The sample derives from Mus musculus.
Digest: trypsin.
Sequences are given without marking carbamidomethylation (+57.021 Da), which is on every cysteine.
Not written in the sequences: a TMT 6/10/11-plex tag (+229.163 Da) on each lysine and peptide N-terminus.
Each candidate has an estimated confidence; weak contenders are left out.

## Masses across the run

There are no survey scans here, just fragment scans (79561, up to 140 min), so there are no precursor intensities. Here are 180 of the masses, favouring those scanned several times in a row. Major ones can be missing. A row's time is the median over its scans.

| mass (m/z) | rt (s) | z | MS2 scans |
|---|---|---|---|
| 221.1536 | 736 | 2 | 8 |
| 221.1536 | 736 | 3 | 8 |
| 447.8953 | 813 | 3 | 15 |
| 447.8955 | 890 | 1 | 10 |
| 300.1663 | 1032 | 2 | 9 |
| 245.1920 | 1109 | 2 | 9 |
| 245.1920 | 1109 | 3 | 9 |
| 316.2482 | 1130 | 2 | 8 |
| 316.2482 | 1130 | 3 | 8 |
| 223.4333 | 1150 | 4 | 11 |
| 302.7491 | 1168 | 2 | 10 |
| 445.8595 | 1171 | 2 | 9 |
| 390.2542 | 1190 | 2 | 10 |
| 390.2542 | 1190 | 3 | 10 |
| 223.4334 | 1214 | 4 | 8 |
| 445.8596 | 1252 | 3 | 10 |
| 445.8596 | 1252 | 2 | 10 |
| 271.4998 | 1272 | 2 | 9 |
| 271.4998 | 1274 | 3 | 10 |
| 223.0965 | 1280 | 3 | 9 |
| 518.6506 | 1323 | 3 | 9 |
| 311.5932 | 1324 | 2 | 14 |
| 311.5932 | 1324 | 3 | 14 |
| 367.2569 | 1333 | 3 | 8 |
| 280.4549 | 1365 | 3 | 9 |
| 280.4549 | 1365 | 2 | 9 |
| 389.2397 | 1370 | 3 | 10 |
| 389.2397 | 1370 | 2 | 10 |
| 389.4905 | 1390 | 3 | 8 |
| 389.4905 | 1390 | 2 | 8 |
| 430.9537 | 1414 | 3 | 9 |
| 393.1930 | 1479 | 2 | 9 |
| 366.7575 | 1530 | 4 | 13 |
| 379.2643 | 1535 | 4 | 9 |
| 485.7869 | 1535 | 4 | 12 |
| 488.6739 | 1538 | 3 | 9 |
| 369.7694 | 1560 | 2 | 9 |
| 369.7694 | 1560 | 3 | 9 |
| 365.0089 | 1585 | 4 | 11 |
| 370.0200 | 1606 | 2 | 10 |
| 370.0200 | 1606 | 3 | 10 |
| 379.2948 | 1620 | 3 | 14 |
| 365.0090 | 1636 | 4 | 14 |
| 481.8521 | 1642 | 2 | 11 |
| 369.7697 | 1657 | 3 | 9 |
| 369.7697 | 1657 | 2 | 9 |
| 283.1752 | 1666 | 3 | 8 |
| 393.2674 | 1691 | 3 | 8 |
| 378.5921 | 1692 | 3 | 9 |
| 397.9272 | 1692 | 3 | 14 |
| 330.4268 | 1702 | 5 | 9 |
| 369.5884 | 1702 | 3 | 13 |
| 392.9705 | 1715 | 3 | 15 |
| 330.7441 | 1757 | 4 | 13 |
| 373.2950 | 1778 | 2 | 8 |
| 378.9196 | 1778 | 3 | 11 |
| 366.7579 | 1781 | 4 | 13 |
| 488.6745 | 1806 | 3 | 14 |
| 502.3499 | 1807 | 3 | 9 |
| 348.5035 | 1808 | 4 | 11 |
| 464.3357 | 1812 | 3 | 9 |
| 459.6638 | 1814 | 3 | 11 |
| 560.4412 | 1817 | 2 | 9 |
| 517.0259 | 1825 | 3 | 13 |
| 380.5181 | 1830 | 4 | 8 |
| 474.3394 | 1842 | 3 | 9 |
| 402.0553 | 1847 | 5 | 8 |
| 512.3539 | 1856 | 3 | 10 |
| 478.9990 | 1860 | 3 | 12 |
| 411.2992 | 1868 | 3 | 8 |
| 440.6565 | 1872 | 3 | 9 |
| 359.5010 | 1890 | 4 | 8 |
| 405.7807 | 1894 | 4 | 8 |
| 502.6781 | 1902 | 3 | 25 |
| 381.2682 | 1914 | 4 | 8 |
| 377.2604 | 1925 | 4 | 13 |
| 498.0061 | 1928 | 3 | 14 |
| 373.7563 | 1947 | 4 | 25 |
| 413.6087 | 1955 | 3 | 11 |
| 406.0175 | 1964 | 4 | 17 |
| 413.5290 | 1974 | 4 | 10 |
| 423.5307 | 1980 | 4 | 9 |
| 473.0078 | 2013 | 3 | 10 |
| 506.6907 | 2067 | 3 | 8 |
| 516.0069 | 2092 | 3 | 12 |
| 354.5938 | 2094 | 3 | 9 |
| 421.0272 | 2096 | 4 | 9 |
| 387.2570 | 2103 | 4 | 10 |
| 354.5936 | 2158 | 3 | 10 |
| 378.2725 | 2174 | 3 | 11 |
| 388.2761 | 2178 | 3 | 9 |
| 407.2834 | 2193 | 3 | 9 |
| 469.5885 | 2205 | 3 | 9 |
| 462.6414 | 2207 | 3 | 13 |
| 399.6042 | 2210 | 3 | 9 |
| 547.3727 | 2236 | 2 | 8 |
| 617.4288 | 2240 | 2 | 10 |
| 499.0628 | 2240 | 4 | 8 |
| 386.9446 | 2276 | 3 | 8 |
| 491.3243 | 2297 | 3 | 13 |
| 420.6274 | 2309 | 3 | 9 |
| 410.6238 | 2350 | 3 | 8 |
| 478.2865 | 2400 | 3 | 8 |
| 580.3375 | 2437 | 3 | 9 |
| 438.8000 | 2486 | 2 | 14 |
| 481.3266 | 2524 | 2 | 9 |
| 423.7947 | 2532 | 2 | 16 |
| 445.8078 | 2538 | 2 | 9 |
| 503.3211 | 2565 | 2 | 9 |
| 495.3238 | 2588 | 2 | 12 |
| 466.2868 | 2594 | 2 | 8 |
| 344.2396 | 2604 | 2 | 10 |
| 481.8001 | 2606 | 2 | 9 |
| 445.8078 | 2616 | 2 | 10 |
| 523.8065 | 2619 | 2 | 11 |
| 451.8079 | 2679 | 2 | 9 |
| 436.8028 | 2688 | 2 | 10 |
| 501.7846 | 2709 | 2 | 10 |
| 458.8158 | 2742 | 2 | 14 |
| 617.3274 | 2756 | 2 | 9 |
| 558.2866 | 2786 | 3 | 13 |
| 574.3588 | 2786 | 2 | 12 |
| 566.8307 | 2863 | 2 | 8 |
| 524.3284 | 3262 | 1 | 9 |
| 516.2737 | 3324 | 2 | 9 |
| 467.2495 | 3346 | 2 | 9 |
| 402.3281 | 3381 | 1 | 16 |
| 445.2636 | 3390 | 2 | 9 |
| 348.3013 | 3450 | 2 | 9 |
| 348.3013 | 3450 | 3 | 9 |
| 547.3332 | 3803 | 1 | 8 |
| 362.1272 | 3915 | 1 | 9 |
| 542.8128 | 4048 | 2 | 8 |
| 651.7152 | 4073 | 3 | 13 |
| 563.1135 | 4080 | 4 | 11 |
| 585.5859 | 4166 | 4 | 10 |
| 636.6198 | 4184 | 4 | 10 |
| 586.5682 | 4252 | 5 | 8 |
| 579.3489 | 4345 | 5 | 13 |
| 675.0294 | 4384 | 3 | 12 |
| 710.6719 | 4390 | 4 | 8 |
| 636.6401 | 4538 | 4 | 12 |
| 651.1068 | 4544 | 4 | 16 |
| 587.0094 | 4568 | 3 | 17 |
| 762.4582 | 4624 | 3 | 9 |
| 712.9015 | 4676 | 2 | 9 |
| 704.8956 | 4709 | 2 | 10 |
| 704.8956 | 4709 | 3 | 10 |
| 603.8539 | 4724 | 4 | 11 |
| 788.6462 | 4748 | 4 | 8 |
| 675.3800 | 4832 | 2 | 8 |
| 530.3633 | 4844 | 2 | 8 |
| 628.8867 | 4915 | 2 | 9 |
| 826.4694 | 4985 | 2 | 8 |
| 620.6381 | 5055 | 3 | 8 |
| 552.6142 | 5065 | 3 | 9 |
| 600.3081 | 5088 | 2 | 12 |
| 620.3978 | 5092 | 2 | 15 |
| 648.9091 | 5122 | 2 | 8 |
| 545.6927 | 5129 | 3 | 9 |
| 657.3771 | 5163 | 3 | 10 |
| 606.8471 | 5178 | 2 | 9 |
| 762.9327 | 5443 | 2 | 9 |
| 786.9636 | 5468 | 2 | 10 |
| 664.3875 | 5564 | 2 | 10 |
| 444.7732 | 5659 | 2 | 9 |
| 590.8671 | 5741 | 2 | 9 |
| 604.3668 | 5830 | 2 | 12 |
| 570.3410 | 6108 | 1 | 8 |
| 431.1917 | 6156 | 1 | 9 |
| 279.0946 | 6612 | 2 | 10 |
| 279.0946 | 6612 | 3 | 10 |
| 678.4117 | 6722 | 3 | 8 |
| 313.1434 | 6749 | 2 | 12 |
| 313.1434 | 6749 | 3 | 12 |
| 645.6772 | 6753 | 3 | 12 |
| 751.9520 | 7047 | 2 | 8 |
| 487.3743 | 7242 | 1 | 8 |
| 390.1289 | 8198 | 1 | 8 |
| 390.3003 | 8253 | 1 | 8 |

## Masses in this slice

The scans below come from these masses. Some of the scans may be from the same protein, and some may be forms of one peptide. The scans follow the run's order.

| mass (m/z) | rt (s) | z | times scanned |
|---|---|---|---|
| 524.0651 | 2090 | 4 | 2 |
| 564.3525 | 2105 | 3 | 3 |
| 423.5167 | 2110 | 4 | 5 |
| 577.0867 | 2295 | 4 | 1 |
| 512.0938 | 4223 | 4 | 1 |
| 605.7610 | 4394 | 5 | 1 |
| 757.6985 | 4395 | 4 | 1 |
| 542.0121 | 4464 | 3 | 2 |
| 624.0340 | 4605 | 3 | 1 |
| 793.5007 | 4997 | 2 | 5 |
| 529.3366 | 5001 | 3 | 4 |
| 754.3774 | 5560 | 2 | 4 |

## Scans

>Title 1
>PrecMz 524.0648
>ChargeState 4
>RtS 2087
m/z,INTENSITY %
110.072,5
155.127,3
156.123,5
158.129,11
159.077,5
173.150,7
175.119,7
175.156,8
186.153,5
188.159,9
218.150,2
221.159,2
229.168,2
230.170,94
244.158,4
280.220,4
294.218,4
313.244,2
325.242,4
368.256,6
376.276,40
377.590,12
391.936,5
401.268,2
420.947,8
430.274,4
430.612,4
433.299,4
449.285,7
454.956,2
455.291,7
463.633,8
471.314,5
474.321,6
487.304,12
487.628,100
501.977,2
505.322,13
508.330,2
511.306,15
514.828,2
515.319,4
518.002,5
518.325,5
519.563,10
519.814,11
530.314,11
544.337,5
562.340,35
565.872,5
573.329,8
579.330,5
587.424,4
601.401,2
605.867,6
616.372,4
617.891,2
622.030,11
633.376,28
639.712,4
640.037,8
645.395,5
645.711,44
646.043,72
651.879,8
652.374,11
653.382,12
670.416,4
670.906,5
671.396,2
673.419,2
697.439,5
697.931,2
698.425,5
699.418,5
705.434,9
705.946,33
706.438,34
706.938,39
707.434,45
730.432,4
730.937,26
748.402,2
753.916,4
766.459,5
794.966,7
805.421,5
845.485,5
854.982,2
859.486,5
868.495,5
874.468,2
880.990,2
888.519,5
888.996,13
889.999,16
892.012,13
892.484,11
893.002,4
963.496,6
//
What each peak is: b8^3 487.628; cleaved tag 230.170; y1 376.276; y3 562.340; y4 633.376; b8^2 730.937; b9^3 511.306; y2 505.322; b4^3 377.590; y2-H2O 487.304; parent-NH3^4 519.814; b10^3 530.314; parent-H2O^4 519.563; b11^3 573.329; b7^3 449.285; b10^2 794.966; y8 963.496; b11^2 859.486; y3-H2O 544.337; b4^2 565.872; y6 805.421; b9^2 766.459; b6^3 M+1 430.612; y11^2 753.916; y2-H2O^2 244.158; b1 587.424; b6^3 430.274; b1^2 294.218; y5 748.402; b7^2 673.419; b5^3 401.268; b5^2 601.401
Ranked matches:
- KGKEASGDAGEK (0.99)

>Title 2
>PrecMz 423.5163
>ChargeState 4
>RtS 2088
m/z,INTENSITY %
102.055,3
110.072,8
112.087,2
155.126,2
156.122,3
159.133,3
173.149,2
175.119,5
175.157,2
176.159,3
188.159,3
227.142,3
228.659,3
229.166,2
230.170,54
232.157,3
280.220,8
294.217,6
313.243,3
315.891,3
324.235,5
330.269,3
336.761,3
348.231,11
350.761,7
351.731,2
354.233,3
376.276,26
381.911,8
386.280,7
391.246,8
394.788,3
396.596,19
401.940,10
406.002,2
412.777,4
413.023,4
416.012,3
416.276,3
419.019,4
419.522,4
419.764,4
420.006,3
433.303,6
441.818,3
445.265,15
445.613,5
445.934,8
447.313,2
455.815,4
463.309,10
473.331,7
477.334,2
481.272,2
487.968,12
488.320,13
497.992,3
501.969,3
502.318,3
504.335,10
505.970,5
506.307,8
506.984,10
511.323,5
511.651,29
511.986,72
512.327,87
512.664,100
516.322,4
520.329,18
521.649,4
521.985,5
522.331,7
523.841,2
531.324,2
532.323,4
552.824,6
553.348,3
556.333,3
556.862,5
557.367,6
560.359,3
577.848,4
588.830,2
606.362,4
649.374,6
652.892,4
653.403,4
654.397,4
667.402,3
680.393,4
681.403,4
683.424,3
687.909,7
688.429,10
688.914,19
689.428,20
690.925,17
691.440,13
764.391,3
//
What each peak is: cleaved tag 230.170; y1 376.276; y3 520.329; b5^3 348.231; y2 463.309; b6^3 391.246; b2^2 350.761; b3^2 386.280; y4 649.374; b1^2 294.217; b7-NH3^2 606.362; parent-H2O^4 419.019; b4-NH3^2 455.815; b6-NH3^2 577.848; immonium E 102.055; y3-H2O 502.318; y2^2 232.157; immonium R-NH3 112.087
Ranked matches:
- KIARDEGSK (0.90)

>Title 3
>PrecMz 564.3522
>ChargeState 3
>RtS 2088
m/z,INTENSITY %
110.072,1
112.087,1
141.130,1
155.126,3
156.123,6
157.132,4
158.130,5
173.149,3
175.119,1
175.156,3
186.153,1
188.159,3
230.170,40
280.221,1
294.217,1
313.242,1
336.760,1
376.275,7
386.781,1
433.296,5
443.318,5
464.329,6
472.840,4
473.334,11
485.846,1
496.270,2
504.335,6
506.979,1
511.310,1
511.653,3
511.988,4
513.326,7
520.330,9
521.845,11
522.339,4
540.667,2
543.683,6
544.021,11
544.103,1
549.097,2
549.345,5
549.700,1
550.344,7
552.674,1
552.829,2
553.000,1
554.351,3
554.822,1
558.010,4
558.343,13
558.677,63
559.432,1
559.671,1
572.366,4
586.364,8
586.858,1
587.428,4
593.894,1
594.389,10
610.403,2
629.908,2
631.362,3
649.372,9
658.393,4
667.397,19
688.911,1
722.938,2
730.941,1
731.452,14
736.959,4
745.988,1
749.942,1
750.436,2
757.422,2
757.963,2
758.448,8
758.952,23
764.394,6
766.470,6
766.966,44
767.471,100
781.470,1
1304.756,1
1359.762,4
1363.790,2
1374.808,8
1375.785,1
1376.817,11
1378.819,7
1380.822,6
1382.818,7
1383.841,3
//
Same neutral mass as scan 2, in a different charge state and at about the same time. Recurring here: scan 2's b1^2, y1, y3 and y4.
What each peak is: parent-NH3^3 558.677; cleaved tag 230.170; parent-H2O^3 558.343; b5^2 521.845; y4 649.372; y3 520.330; b6^2 586.364; b5-NH3^2 513.326; y1 376.275; b4^2 464.329; y5 764.394; b1 587.428; b8^2 658.393; y4-H2O 631.362; y7^2 496.270; immonium R-NH3 112.087; a1 559.432; b1^2 294.217
Ranked matches:
- KIARDEGSK (0.98)

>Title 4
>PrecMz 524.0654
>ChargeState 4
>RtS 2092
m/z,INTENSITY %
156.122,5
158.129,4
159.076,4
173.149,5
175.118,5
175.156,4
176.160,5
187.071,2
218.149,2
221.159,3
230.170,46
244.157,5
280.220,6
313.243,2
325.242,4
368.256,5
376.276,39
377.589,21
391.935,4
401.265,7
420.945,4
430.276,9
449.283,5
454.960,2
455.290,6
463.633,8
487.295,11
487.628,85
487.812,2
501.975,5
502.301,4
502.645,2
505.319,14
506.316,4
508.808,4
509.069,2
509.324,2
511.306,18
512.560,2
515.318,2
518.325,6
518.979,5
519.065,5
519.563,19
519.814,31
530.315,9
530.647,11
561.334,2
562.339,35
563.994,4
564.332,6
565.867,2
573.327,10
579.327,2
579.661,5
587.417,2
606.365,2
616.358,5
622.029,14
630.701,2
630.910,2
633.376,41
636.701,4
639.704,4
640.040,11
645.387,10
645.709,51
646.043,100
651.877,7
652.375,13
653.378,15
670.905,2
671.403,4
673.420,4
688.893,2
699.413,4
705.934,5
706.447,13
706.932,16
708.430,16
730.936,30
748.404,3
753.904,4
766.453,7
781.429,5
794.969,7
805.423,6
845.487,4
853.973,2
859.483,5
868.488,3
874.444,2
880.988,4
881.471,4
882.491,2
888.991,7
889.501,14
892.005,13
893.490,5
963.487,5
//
The same precursor as scan 1 and at about the same time. The peaks in common include that scan's y1, y2, y3, y4, y5, y6, y8 and y11^2.
What each peak is: b8^3 487.628; cleaved tag 230.170; y4 633.376; y1 376.276; y3 562.339; parent-NH3^4 519.814; b8^2 730.936; b4^3 377.589; parent-H2O^4 519.563; b9^3 511.306; y2 505.319; b10^3 M+1 530.647; b11^3 573.327; b6^3 430.276; b10^3 530.315; b9^2 766.453; b10^2 794.969; b5^3 401.265; y6 805.423; b7^3 449.283; y2-H2O^2 244.157; y8 963.487; b11^2 859.483; y4-NH3 616.358; internal AS 159.076; b7^2 673.420; y11^2 753.904; y5 748.404; b1 587.417; internal DA 187.071; b4^2 565.867; y7-H2O 874.444
Ranked matches:
- KGKEASGDAGEK (0.99)

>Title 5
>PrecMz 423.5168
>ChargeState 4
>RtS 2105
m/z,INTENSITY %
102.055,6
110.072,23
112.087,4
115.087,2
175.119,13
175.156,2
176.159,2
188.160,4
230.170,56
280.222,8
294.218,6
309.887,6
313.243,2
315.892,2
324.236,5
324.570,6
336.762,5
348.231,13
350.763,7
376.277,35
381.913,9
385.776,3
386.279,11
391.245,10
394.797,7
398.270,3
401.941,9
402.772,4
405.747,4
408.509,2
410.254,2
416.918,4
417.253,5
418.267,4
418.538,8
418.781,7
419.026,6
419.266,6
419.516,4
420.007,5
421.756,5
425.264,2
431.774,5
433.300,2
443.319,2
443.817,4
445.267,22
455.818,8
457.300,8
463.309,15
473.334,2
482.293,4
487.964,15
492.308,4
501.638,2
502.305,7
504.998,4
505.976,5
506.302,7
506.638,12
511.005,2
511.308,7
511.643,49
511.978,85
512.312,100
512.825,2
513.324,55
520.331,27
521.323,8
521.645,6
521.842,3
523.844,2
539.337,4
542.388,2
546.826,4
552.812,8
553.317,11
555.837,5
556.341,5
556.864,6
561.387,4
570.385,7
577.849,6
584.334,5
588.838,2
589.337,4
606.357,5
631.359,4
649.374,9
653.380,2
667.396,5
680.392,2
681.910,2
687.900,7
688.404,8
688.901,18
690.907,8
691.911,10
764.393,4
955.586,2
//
The same precursor as scan 2 and at about the same time. Recurring here: that scan's b2^2, b3^2, b5^3, b6^3, y1, y2, y3 and y4.
What each peak is: cleaved tag 230.170; b5-NH3^2 513.324; y1 376.277; y3 520.331; y2 463.309; b5^3 348.231; b3^2 386.279; b6^3 391.245; y4 649.374; b4-NH3^2 455.818; y8^2 552.812; b2^2 350.763; b1^2 294.218; b6-NH3^2 577.849; immonium E 102.055; b4^3 309.887; b7-NH3^2 606.357; immonium R-NH3 112.087; y5 764.393; y4-H2O 631.359; b5^2 521.842; b7^3 410.254
Ranked matches:
- KIARDEGSK (0.99)

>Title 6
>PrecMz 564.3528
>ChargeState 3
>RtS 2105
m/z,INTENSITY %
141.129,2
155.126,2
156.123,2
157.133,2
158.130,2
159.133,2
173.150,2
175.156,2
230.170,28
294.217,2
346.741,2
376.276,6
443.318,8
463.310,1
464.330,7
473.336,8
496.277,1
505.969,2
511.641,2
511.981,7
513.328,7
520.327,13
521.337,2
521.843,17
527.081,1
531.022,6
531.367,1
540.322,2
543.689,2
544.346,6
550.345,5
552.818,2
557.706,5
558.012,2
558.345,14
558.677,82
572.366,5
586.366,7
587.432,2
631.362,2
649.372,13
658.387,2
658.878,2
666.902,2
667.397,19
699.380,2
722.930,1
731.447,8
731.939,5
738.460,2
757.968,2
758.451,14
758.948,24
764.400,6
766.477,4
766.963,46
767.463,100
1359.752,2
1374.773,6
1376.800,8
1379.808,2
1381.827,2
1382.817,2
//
The same neutral mass as scan 2, in a different charge state and at about the same time. Recurring here: scan 2's b1^2, y1, y2, y3 and y4.
What each peak is: parent-NH3^3 558.677; cleaved tag 230.170; b5^2 521.843; parent-H2O^3 558.345; y3 520.327; y4 649.372; b5-NH3^2 513.328; b4^2 464.330; b6^2 586.366; y1 376.276; y5 764.400; b1^2 294.217; b8^2 658.387; y4-H2O 631.362; b1 587.432; y8^2 552.818; y2 463.310; y7^2 496.277
Ranked matches:
- KIARDEGSK (0.99)

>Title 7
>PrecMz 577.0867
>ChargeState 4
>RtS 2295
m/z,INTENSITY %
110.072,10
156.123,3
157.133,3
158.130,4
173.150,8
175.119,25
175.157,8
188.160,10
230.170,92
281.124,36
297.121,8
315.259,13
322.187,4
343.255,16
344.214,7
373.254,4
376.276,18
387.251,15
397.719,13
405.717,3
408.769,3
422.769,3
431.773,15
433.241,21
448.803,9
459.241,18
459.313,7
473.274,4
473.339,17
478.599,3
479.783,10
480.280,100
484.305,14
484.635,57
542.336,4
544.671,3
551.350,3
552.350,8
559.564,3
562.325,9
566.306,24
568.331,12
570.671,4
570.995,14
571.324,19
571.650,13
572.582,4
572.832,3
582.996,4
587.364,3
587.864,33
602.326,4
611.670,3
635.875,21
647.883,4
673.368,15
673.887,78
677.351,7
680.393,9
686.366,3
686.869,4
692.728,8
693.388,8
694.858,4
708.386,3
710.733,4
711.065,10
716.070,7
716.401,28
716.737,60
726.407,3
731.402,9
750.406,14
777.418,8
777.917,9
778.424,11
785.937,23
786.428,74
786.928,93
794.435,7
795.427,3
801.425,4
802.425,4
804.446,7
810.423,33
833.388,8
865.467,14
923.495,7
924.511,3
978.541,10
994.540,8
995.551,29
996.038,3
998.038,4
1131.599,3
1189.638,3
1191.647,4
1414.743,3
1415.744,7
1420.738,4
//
What each peak is: b5^2 480.280; cleaved tag 230.170; y9^2 673.887; y7^2 587.864; b7^2 566.306; y1 376.276; b3^2 387.251; internal KEAN[+0.9840] 673.368; y10^2 731.402; y6^2 552.350; y4^2 459.313; parent-H2O^4 572.582; b10^2 694.858; b4^2 422.769; parent-NH3^4 572.832; b12^3 611.670; b7 1131.599
Ranked matches:
- GKEAN[+0.9840]GDAGEKSPK (0.99)

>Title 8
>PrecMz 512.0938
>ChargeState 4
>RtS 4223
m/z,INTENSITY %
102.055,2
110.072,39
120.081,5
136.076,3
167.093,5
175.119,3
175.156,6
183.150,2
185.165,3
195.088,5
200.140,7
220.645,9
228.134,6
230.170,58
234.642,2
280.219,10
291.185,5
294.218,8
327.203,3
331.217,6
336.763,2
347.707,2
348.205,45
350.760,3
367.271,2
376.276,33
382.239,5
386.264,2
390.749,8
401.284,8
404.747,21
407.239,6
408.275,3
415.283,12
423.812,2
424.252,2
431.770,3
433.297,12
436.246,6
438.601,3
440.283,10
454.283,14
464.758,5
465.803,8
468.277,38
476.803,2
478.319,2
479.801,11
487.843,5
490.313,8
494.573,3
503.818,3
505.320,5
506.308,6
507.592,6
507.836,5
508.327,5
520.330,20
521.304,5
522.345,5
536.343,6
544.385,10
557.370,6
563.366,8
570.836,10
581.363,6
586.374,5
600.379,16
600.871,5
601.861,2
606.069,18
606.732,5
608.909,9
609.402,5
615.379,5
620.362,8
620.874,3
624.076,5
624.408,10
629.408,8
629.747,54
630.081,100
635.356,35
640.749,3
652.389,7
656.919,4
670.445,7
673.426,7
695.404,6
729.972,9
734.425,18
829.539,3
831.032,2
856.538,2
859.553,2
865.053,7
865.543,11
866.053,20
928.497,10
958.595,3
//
What each peak is: cleaved tag 230.170; y1 376.276; b6^2 600.379; b3^2 415.283; b4^2 479.801; y5^2 544.385; y6^2 608.909; y8^2 729.972; b1^2 294.218; y7^2 673.426; b5^2 536.343; b8^3 557.370; parent-H2O^4 507.592; y4^2 487.843; parent-NH3^4 507.836; b7^2 656.919; b2^2 350.760; b4 958.595; immonium E 102.055; y3^2 423.812; y2^2 367.271
Ranked matches:
- KLEELQLKK (0.99)

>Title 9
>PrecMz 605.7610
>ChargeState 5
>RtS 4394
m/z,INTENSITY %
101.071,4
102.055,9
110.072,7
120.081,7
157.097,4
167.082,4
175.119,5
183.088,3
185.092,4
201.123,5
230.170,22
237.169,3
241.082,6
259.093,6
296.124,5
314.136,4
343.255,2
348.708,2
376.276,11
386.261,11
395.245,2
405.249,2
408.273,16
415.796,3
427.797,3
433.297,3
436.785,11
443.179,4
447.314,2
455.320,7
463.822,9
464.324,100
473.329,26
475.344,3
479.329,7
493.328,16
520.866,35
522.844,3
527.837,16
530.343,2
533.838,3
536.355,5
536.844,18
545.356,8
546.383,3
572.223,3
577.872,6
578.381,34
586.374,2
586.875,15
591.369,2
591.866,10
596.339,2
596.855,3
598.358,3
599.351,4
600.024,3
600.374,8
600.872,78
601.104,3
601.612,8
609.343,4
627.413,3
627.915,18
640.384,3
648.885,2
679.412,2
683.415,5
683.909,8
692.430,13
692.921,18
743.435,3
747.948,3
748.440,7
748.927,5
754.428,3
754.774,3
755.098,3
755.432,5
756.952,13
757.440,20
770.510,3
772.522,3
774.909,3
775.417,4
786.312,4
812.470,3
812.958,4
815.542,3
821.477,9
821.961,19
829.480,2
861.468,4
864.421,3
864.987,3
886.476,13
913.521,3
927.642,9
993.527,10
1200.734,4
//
What each peak is: y4^2 464.324; y5^2 520.866; y6^2 578.381; y2 473.329; cleaved tag 230.170; y7^2 627.915; b6-NH3^2 527.837; b10^2 756.952; y1 376.276; b7-NH3^2 591.866; immonium E 102.055; y4 927.642; b7^2 600.374; b9-NH3^2 683.909; y2-H2O 455.320; internal EE-H2O 241.082; internal EE 259.093; b9-H2O^2 683.415; b6^2 536.355; internal PSE-H2O 296.124; internal LS 201.123; internal PS-CO 157.097; internal PSE 314.136; internal PS-H2O 167.082; internal PS 185.092; immonium Q 101.071; b11-NH3^2 812.958; internal PSEE 443.179; internal PSEEE 572.223; y3^2 415.796; y11^2 864.987; y12^2 913.521; y2^2 237.169; b1 343.255
Ranked matches:
- LKNGLSQPSEEEVDIPKPK (0.99)

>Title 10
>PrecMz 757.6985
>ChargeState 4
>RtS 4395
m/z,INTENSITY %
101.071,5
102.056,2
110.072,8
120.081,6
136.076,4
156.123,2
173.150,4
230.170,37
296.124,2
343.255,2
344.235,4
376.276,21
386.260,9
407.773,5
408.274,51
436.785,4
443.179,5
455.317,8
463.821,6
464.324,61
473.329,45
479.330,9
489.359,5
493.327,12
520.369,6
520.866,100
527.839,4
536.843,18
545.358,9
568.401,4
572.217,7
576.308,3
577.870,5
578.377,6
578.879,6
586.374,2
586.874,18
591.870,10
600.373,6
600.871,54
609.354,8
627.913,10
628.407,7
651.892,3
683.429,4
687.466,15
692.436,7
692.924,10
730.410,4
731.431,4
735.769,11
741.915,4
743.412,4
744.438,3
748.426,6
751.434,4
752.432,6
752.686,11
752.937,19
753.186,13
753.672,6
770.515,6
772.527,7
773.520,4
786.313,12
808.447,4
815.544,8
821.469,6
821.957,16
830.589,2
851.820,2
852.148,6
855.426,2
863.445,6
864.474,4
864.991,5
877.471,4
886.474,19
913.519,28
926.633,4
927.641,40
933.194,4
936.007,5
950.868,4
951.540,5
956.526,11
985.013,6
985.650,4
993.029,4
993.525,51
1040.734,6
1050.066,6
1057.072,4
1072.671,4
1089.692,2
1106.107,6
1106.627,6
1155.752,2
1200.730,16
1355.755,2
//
What each peak is: y5^2 520.866; y4^2 464.324; b7^2 600.871; b3^2 408.274; b14^2 993.525; y2 473.329; y4 927.641; cleaved tag 230.170; y12^2 913.519; y1 376.276; parent-NH3^4 752.937; b12^2 886.474; b6^2 536.843; b11^2 821.957; b7 1200.730; parent-NH3^4 M+1 753.186; b5^2 493.327; parent-H2O^4 752.686; b7-H2O^2 591.870; y7^2 627.913; y2-H2O 455.317; y12^3 609.354; b3 815.544; internal PSEEE 572.217; y8^2 692.436; b10-H2O^2 748.426; y16^2 1106.107; y5 1040.734; b14-NH3^2 985.013; y6^2 M+1 578.879; b17^3 M+1 852.148; y10^2 821.469; y6^2 578.377; b15^2 1050.066; b13^2 936.007; internal PSEE 443.179; y11^2 864.991; immonium Q 101.071; b6 1072.671; b4^2 436.785; b6-H2O^2 527.839; b5 985.650; y8-H2O^2 683.429; b12-H2O^2 877.471; internal IPK 568.401; b1 343.255; immonium E 102.056; y6 1155.752; b17^3 851.820; y3 830.589
Ranked matches:
- LKN[+0.9840]GLSQPSEEEVDIPKPK as its M+2 isotope (0.90)

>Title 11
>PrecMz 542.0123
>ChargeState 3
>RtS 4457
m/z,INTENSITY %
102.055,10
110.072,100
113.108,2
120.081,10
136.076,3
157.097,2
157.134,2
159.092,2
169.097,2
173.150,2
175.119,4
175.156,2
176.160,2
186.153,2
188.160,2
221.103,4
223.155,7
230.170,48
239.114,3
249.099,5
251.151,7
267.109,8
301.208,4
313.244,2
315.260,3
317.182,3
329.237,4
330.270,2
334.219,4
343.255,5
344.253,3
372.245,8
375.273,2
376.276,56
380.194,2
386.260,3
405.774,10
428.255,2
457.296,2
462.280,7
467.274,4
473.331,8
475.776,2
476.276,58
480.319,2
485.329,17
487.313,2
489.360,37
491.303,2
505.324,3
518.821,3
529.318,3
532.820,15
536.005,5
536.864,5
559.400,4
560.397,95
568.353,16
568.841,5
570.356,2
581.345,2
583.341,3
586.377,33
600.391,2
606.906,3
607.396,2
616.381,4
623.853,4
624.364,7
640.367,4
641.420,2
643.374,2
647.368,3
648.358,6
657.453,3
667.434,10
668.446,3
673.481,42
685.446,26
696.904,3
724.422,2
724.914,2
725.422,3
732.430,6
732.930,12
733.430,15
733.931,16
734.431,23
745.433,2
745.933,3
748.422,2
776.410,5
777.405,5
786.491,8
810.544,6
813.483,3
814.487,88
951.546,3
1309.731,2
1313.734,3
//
What each peak is: immonium H 110.072; y3 560.397; b6 814.487; b7^2 476.276; y1 376.276; cleaved tag 230.170; y4 673.481; y2 489.360; b4 586.377; b5 685.446; b3 485.329; b8^2 532.820; immonium E 102.055; y5^2 405.774; b5-H2O 667.434; b2 372.245; internal EH 267.109; a6 786.491; internal HL-CO 223.155; internal HL 251.151; y5 810.544; parent-H2O^3 536.005; internal EH-H2O 249.099; b1 301.208; b7-H2O^2 467.274; a5 657.453; a2 344.253; b7 951.546; internal EH-CO 239.114; internal EHL 380.194; y8^2 570.356
Ranked matches:
- AAITVEHLAIK (0.99)

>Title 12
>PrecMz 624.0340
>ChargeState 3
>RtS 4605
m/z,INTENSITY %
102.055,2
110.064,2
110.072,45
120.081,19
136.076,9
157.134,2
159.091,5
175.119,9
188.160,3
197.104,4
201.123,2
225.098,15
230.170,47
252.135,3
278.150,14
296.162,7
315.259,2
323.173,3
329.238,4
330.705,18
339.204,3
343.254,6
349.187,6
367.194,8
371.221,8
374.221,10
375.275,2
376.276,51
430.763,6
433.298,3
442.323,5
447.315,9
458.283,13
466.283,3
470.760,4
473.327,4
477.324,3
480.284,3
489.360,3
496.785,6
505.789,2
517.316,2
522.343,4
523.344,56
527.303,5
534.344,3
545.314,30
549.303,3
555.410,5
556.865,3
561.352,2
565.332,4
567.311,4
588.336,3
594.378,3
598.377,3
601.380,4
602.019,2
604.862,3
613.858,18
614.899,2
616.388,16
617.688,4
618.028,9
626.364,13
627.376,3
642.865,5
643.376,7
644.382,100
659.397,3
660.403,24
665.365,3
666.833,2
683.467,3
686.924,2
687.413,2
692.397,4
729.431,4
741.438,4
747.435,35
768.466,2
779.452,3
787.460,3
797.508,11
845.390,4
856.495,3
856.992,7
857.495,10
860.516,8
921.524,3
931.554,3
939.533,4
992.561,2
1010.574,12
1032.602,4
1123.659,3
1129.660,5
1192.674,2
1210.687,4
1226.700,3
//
What each peak is: b4 644.382; y2 523.344; y1 376.276; cleaved tag 230.170; immonium H 110.072; y4 747.435; b3 545.314; y3 660.403; immonium F 120.081; y9^2 613.858; y3^2 330.705; a4 616.388; internal SH 225.098; internal PPT-H2O 278.150; b2 458.283; b8 1010.574; y4^2 374.221; parent-H2O^3 618.028; y5 860.516; y3-NH3 643.376; internal PPT 296.162; b1 343.254; y5^2 430.763; b3-H2O 527.303; y8 1129.660; b7 939.533; y8^2 565.332; y7 1032.602; internal PPTAIS 567.311; b5 741.438; internal SH-CO 197.104; b10 1210.687; y4-H2O 729.431; internal PPTAI 480.284; b9 1123.659; y6 931.554; y6^2 466.283; y9 1226.700; b7-H2O 921.524; b10-H2O 1192.674; a1 315.259; a3 517.316; internal IS 201.123; b8-H2O 992.561
Ranked matches:
- LDSVPPTAISHFK (0.99)

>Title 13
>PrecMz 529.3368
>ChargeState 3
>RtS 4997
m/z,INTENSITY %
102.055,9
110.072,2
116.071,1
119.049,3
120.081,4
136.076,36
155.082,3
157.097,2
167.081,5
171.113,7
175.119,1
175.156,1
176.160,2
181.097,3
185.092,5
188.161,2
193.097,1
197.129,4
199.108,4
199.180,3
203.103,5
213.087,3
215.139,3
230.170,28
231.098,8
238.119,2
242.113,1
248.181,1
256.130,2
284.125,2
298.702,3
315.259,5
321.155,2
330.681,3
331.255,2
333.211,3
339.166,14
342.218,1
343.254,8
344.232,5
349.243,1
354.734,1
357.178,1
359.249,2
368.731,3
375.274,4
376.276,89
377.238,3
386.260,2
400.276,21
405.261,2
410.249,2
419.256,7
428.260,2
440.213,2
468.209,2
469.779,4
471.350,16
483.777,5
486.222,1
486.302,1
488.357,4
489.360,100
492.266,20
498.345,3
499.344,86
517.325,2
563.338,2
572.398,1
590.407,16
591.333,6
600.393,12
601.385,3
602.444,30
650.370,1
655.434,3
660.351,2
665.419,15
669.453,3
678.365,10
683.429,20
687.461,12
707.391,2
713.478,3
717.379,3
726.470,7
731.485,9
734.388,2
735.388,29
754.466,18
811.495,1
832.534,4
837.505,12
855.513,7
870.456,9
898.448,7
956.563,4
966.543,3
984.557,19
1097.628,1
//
What each peak is: y2 489.360; y1 376.276; b3 499.344; y3 602.444; cleaved tag 230.170; b2 400.276; b5 683.429; b8 984.557; b6 754.466; a3 471.350; b5-H2O 665.419; b7-H2O 837.505; immonium E 102.055; y4 731.485; b1 343.254; internal TE 231.098; b7 855.513; a6 726.470; internal PS-H2O 167.081; a1 315.259; internal TE-CO 203.103; internal PS 185.092; a8 956.563; internal VP 197.129; y5 832.534; internal TE-H2O 213.087; a5 655.434; b8-H2O 966.543; y4-H2O 713.478; internal PSA 256.130; internal PSA-H2O 238.119; internal GV 157.097; y1-NH3 359.249; internal PSATE 486.222; internal PSAT 357.178
Ranked matches:
- IGVPSATEIIK (0.99)
Probably co-isolated: FDVSGYPTIK/3 at m/z 528.97, with b2 492.266; y3 590.407; b3 591.333; b4 678.365; y4 687.461; b5 735.388; b6 898.448

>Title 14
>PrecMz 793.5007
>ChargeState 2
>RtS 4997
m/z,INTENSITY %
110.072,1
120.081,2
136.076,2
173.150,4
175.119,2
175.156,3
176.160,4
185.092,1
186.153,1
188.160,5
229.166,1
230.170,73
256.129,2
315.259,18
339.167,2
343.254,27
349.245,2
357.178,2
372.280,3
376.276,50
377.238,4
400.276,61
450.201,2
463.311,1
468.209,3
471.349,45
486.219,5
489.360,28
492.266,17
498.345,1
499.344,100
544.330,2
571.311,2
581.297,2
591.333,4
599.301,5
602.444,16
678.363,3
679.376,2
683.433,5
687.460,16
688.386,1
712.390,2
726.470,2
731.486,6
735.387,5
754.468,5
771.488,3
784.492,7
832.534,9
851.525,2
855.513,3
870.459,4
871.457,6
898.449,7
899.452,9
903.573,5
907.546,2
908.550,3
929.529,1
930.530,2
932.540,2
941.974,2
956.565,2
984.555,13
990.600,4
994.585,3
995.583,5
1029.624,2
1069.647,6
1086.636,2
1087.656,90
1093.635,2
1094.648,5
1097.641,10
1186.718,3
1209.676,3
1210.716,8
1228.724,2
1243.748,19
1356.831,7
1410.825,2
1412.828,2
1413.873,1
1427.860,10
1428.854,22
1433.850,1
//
Same neutral mass as scan 13, in a different charge state and at about the same time. The peaks in common include that scan's b6, b7, b8, y1, y2, y3, y4 and y5.
What each peak is: b3 499.344; y8 1087.656; cleaved tag 230.170; b2 400.276; y1 376.276; a3 471.349; y2 489.360; b1 343.254; y10 1243.748; a1 315.259; y3 602.444; b8 984.555; b9 1097.641; y5 832.534; b10 1210.716; parent-H2O^2 784.492; y8-H2O 1069.647; y4 731.486; internal PSATEI 599.301; internal PSATE 486.219; b6 754.468; y6 903.573; b5 683.433; y7 990.600; y9 1186.718; b7 855.513; a2 372.280; y8^2 544.330; a6 726.470; a8 956.565; internal PSAT 357.178; internal PSA 256.129; internal PS 185.092
Ranked matches:
- IGVPSATEIIK (0.99)
Probably co-isolated: FDVSGYPTIK/2 at m/z 792.96, with b2 492.266; b3 591.333; b4 678.363; y4 687.460; b5 735.387; b6 898.449; y6 907.546

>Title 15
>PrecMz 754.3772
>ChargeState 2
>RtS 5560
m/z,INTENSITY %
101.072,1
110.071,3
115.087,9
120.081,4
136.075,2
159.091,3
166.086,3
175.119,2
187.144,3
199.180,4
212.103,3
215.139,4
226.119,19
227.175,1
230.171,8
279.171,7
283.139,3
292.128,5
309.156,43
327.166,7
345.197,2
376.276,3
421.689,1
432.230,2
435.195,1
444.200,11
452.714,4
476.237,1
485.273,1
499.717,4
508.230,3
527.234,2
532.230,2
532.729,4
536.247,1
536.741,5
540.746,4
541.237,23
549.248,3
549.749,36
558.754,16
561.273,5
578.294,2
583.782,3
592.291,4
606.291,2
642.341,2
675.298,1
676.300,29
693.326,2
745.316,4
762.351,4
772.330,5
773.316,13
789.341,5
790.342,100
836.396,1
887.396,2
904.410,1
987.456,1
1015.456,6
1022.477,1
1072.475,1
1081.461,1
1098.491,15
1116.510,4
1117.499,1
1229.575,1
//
What each peak is: b5 790.342; internal PQT-H2O 309.156; b4 676.300; internal PQ 226.119; b8-H2O 1098.491; b5-NH3 773.316; cleaved tag 230.171; internal PQT 327.166; y2 279.171; b7 1015.456; b5-H2O 772.330; b3 561.273; b8 1116.510; internal TL 215.139; immonium F 120.081; a5 762.351; internal LL-CO 199.180; y1 166.086; internal NP 212.103; internal TL-CO 187.144; b1 345.197; b2 432.230; b6 887.396; a7 987.456; internal LL 227.175; immonium Q 101.072
Ranked matches:
- DSEDNPQTLLF (0.99)

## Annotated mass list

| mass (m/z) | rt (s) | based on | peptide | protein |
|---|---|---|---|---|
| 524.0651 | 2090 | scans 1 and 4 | KGKEASGDAGEK | Ddx21 |
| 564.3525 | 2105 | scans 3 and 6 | KIARDEGSK | Slc25a5 |
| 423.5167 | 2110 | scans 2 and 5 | KIARDEGSK | Slc25a5 |
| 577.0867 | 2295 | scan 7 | GKEAN[+0.9840]GDAGEKSPK | Ddx21 |
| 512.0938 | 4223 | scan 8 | KLEELQLKK | Ppp2r5a |
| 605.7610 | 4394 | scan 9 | LKNGLSQPSEEEVDIPKPK | Ddx21 |
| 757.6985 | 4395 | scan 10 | LKN[+0.9840]GLSQPSEEEVDIPKPK as its M+2 isotope | Ddx21 |
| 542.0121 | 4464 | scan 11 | AAITVEHLAIK | Ddx21 |
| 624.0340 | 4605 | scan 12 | LDSVPPTAISHFK | Ddx21 |
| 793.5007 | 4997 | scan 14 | IGVPSATEIIK | Ddx21 |
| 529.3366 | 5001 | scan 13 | IGVPSATEIIK | Ddx21 |
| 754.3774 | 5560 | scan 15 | DSEDNPQTLLF | Ddx21 (or a close relative) |

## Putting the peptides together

- Scans 1, 4, 7, 9, 10, 11, 12, 13, 14 and 15: 7 peptides of Nucleolar RNA helicase 2 (Ddx21, Q9JIK5). These scans cover residues 133-146, 184-202, 206-217, 436-446, 479-489, 635-645 and 655-667 of its 851 residues. 1 of the peptides could also come from a close relative.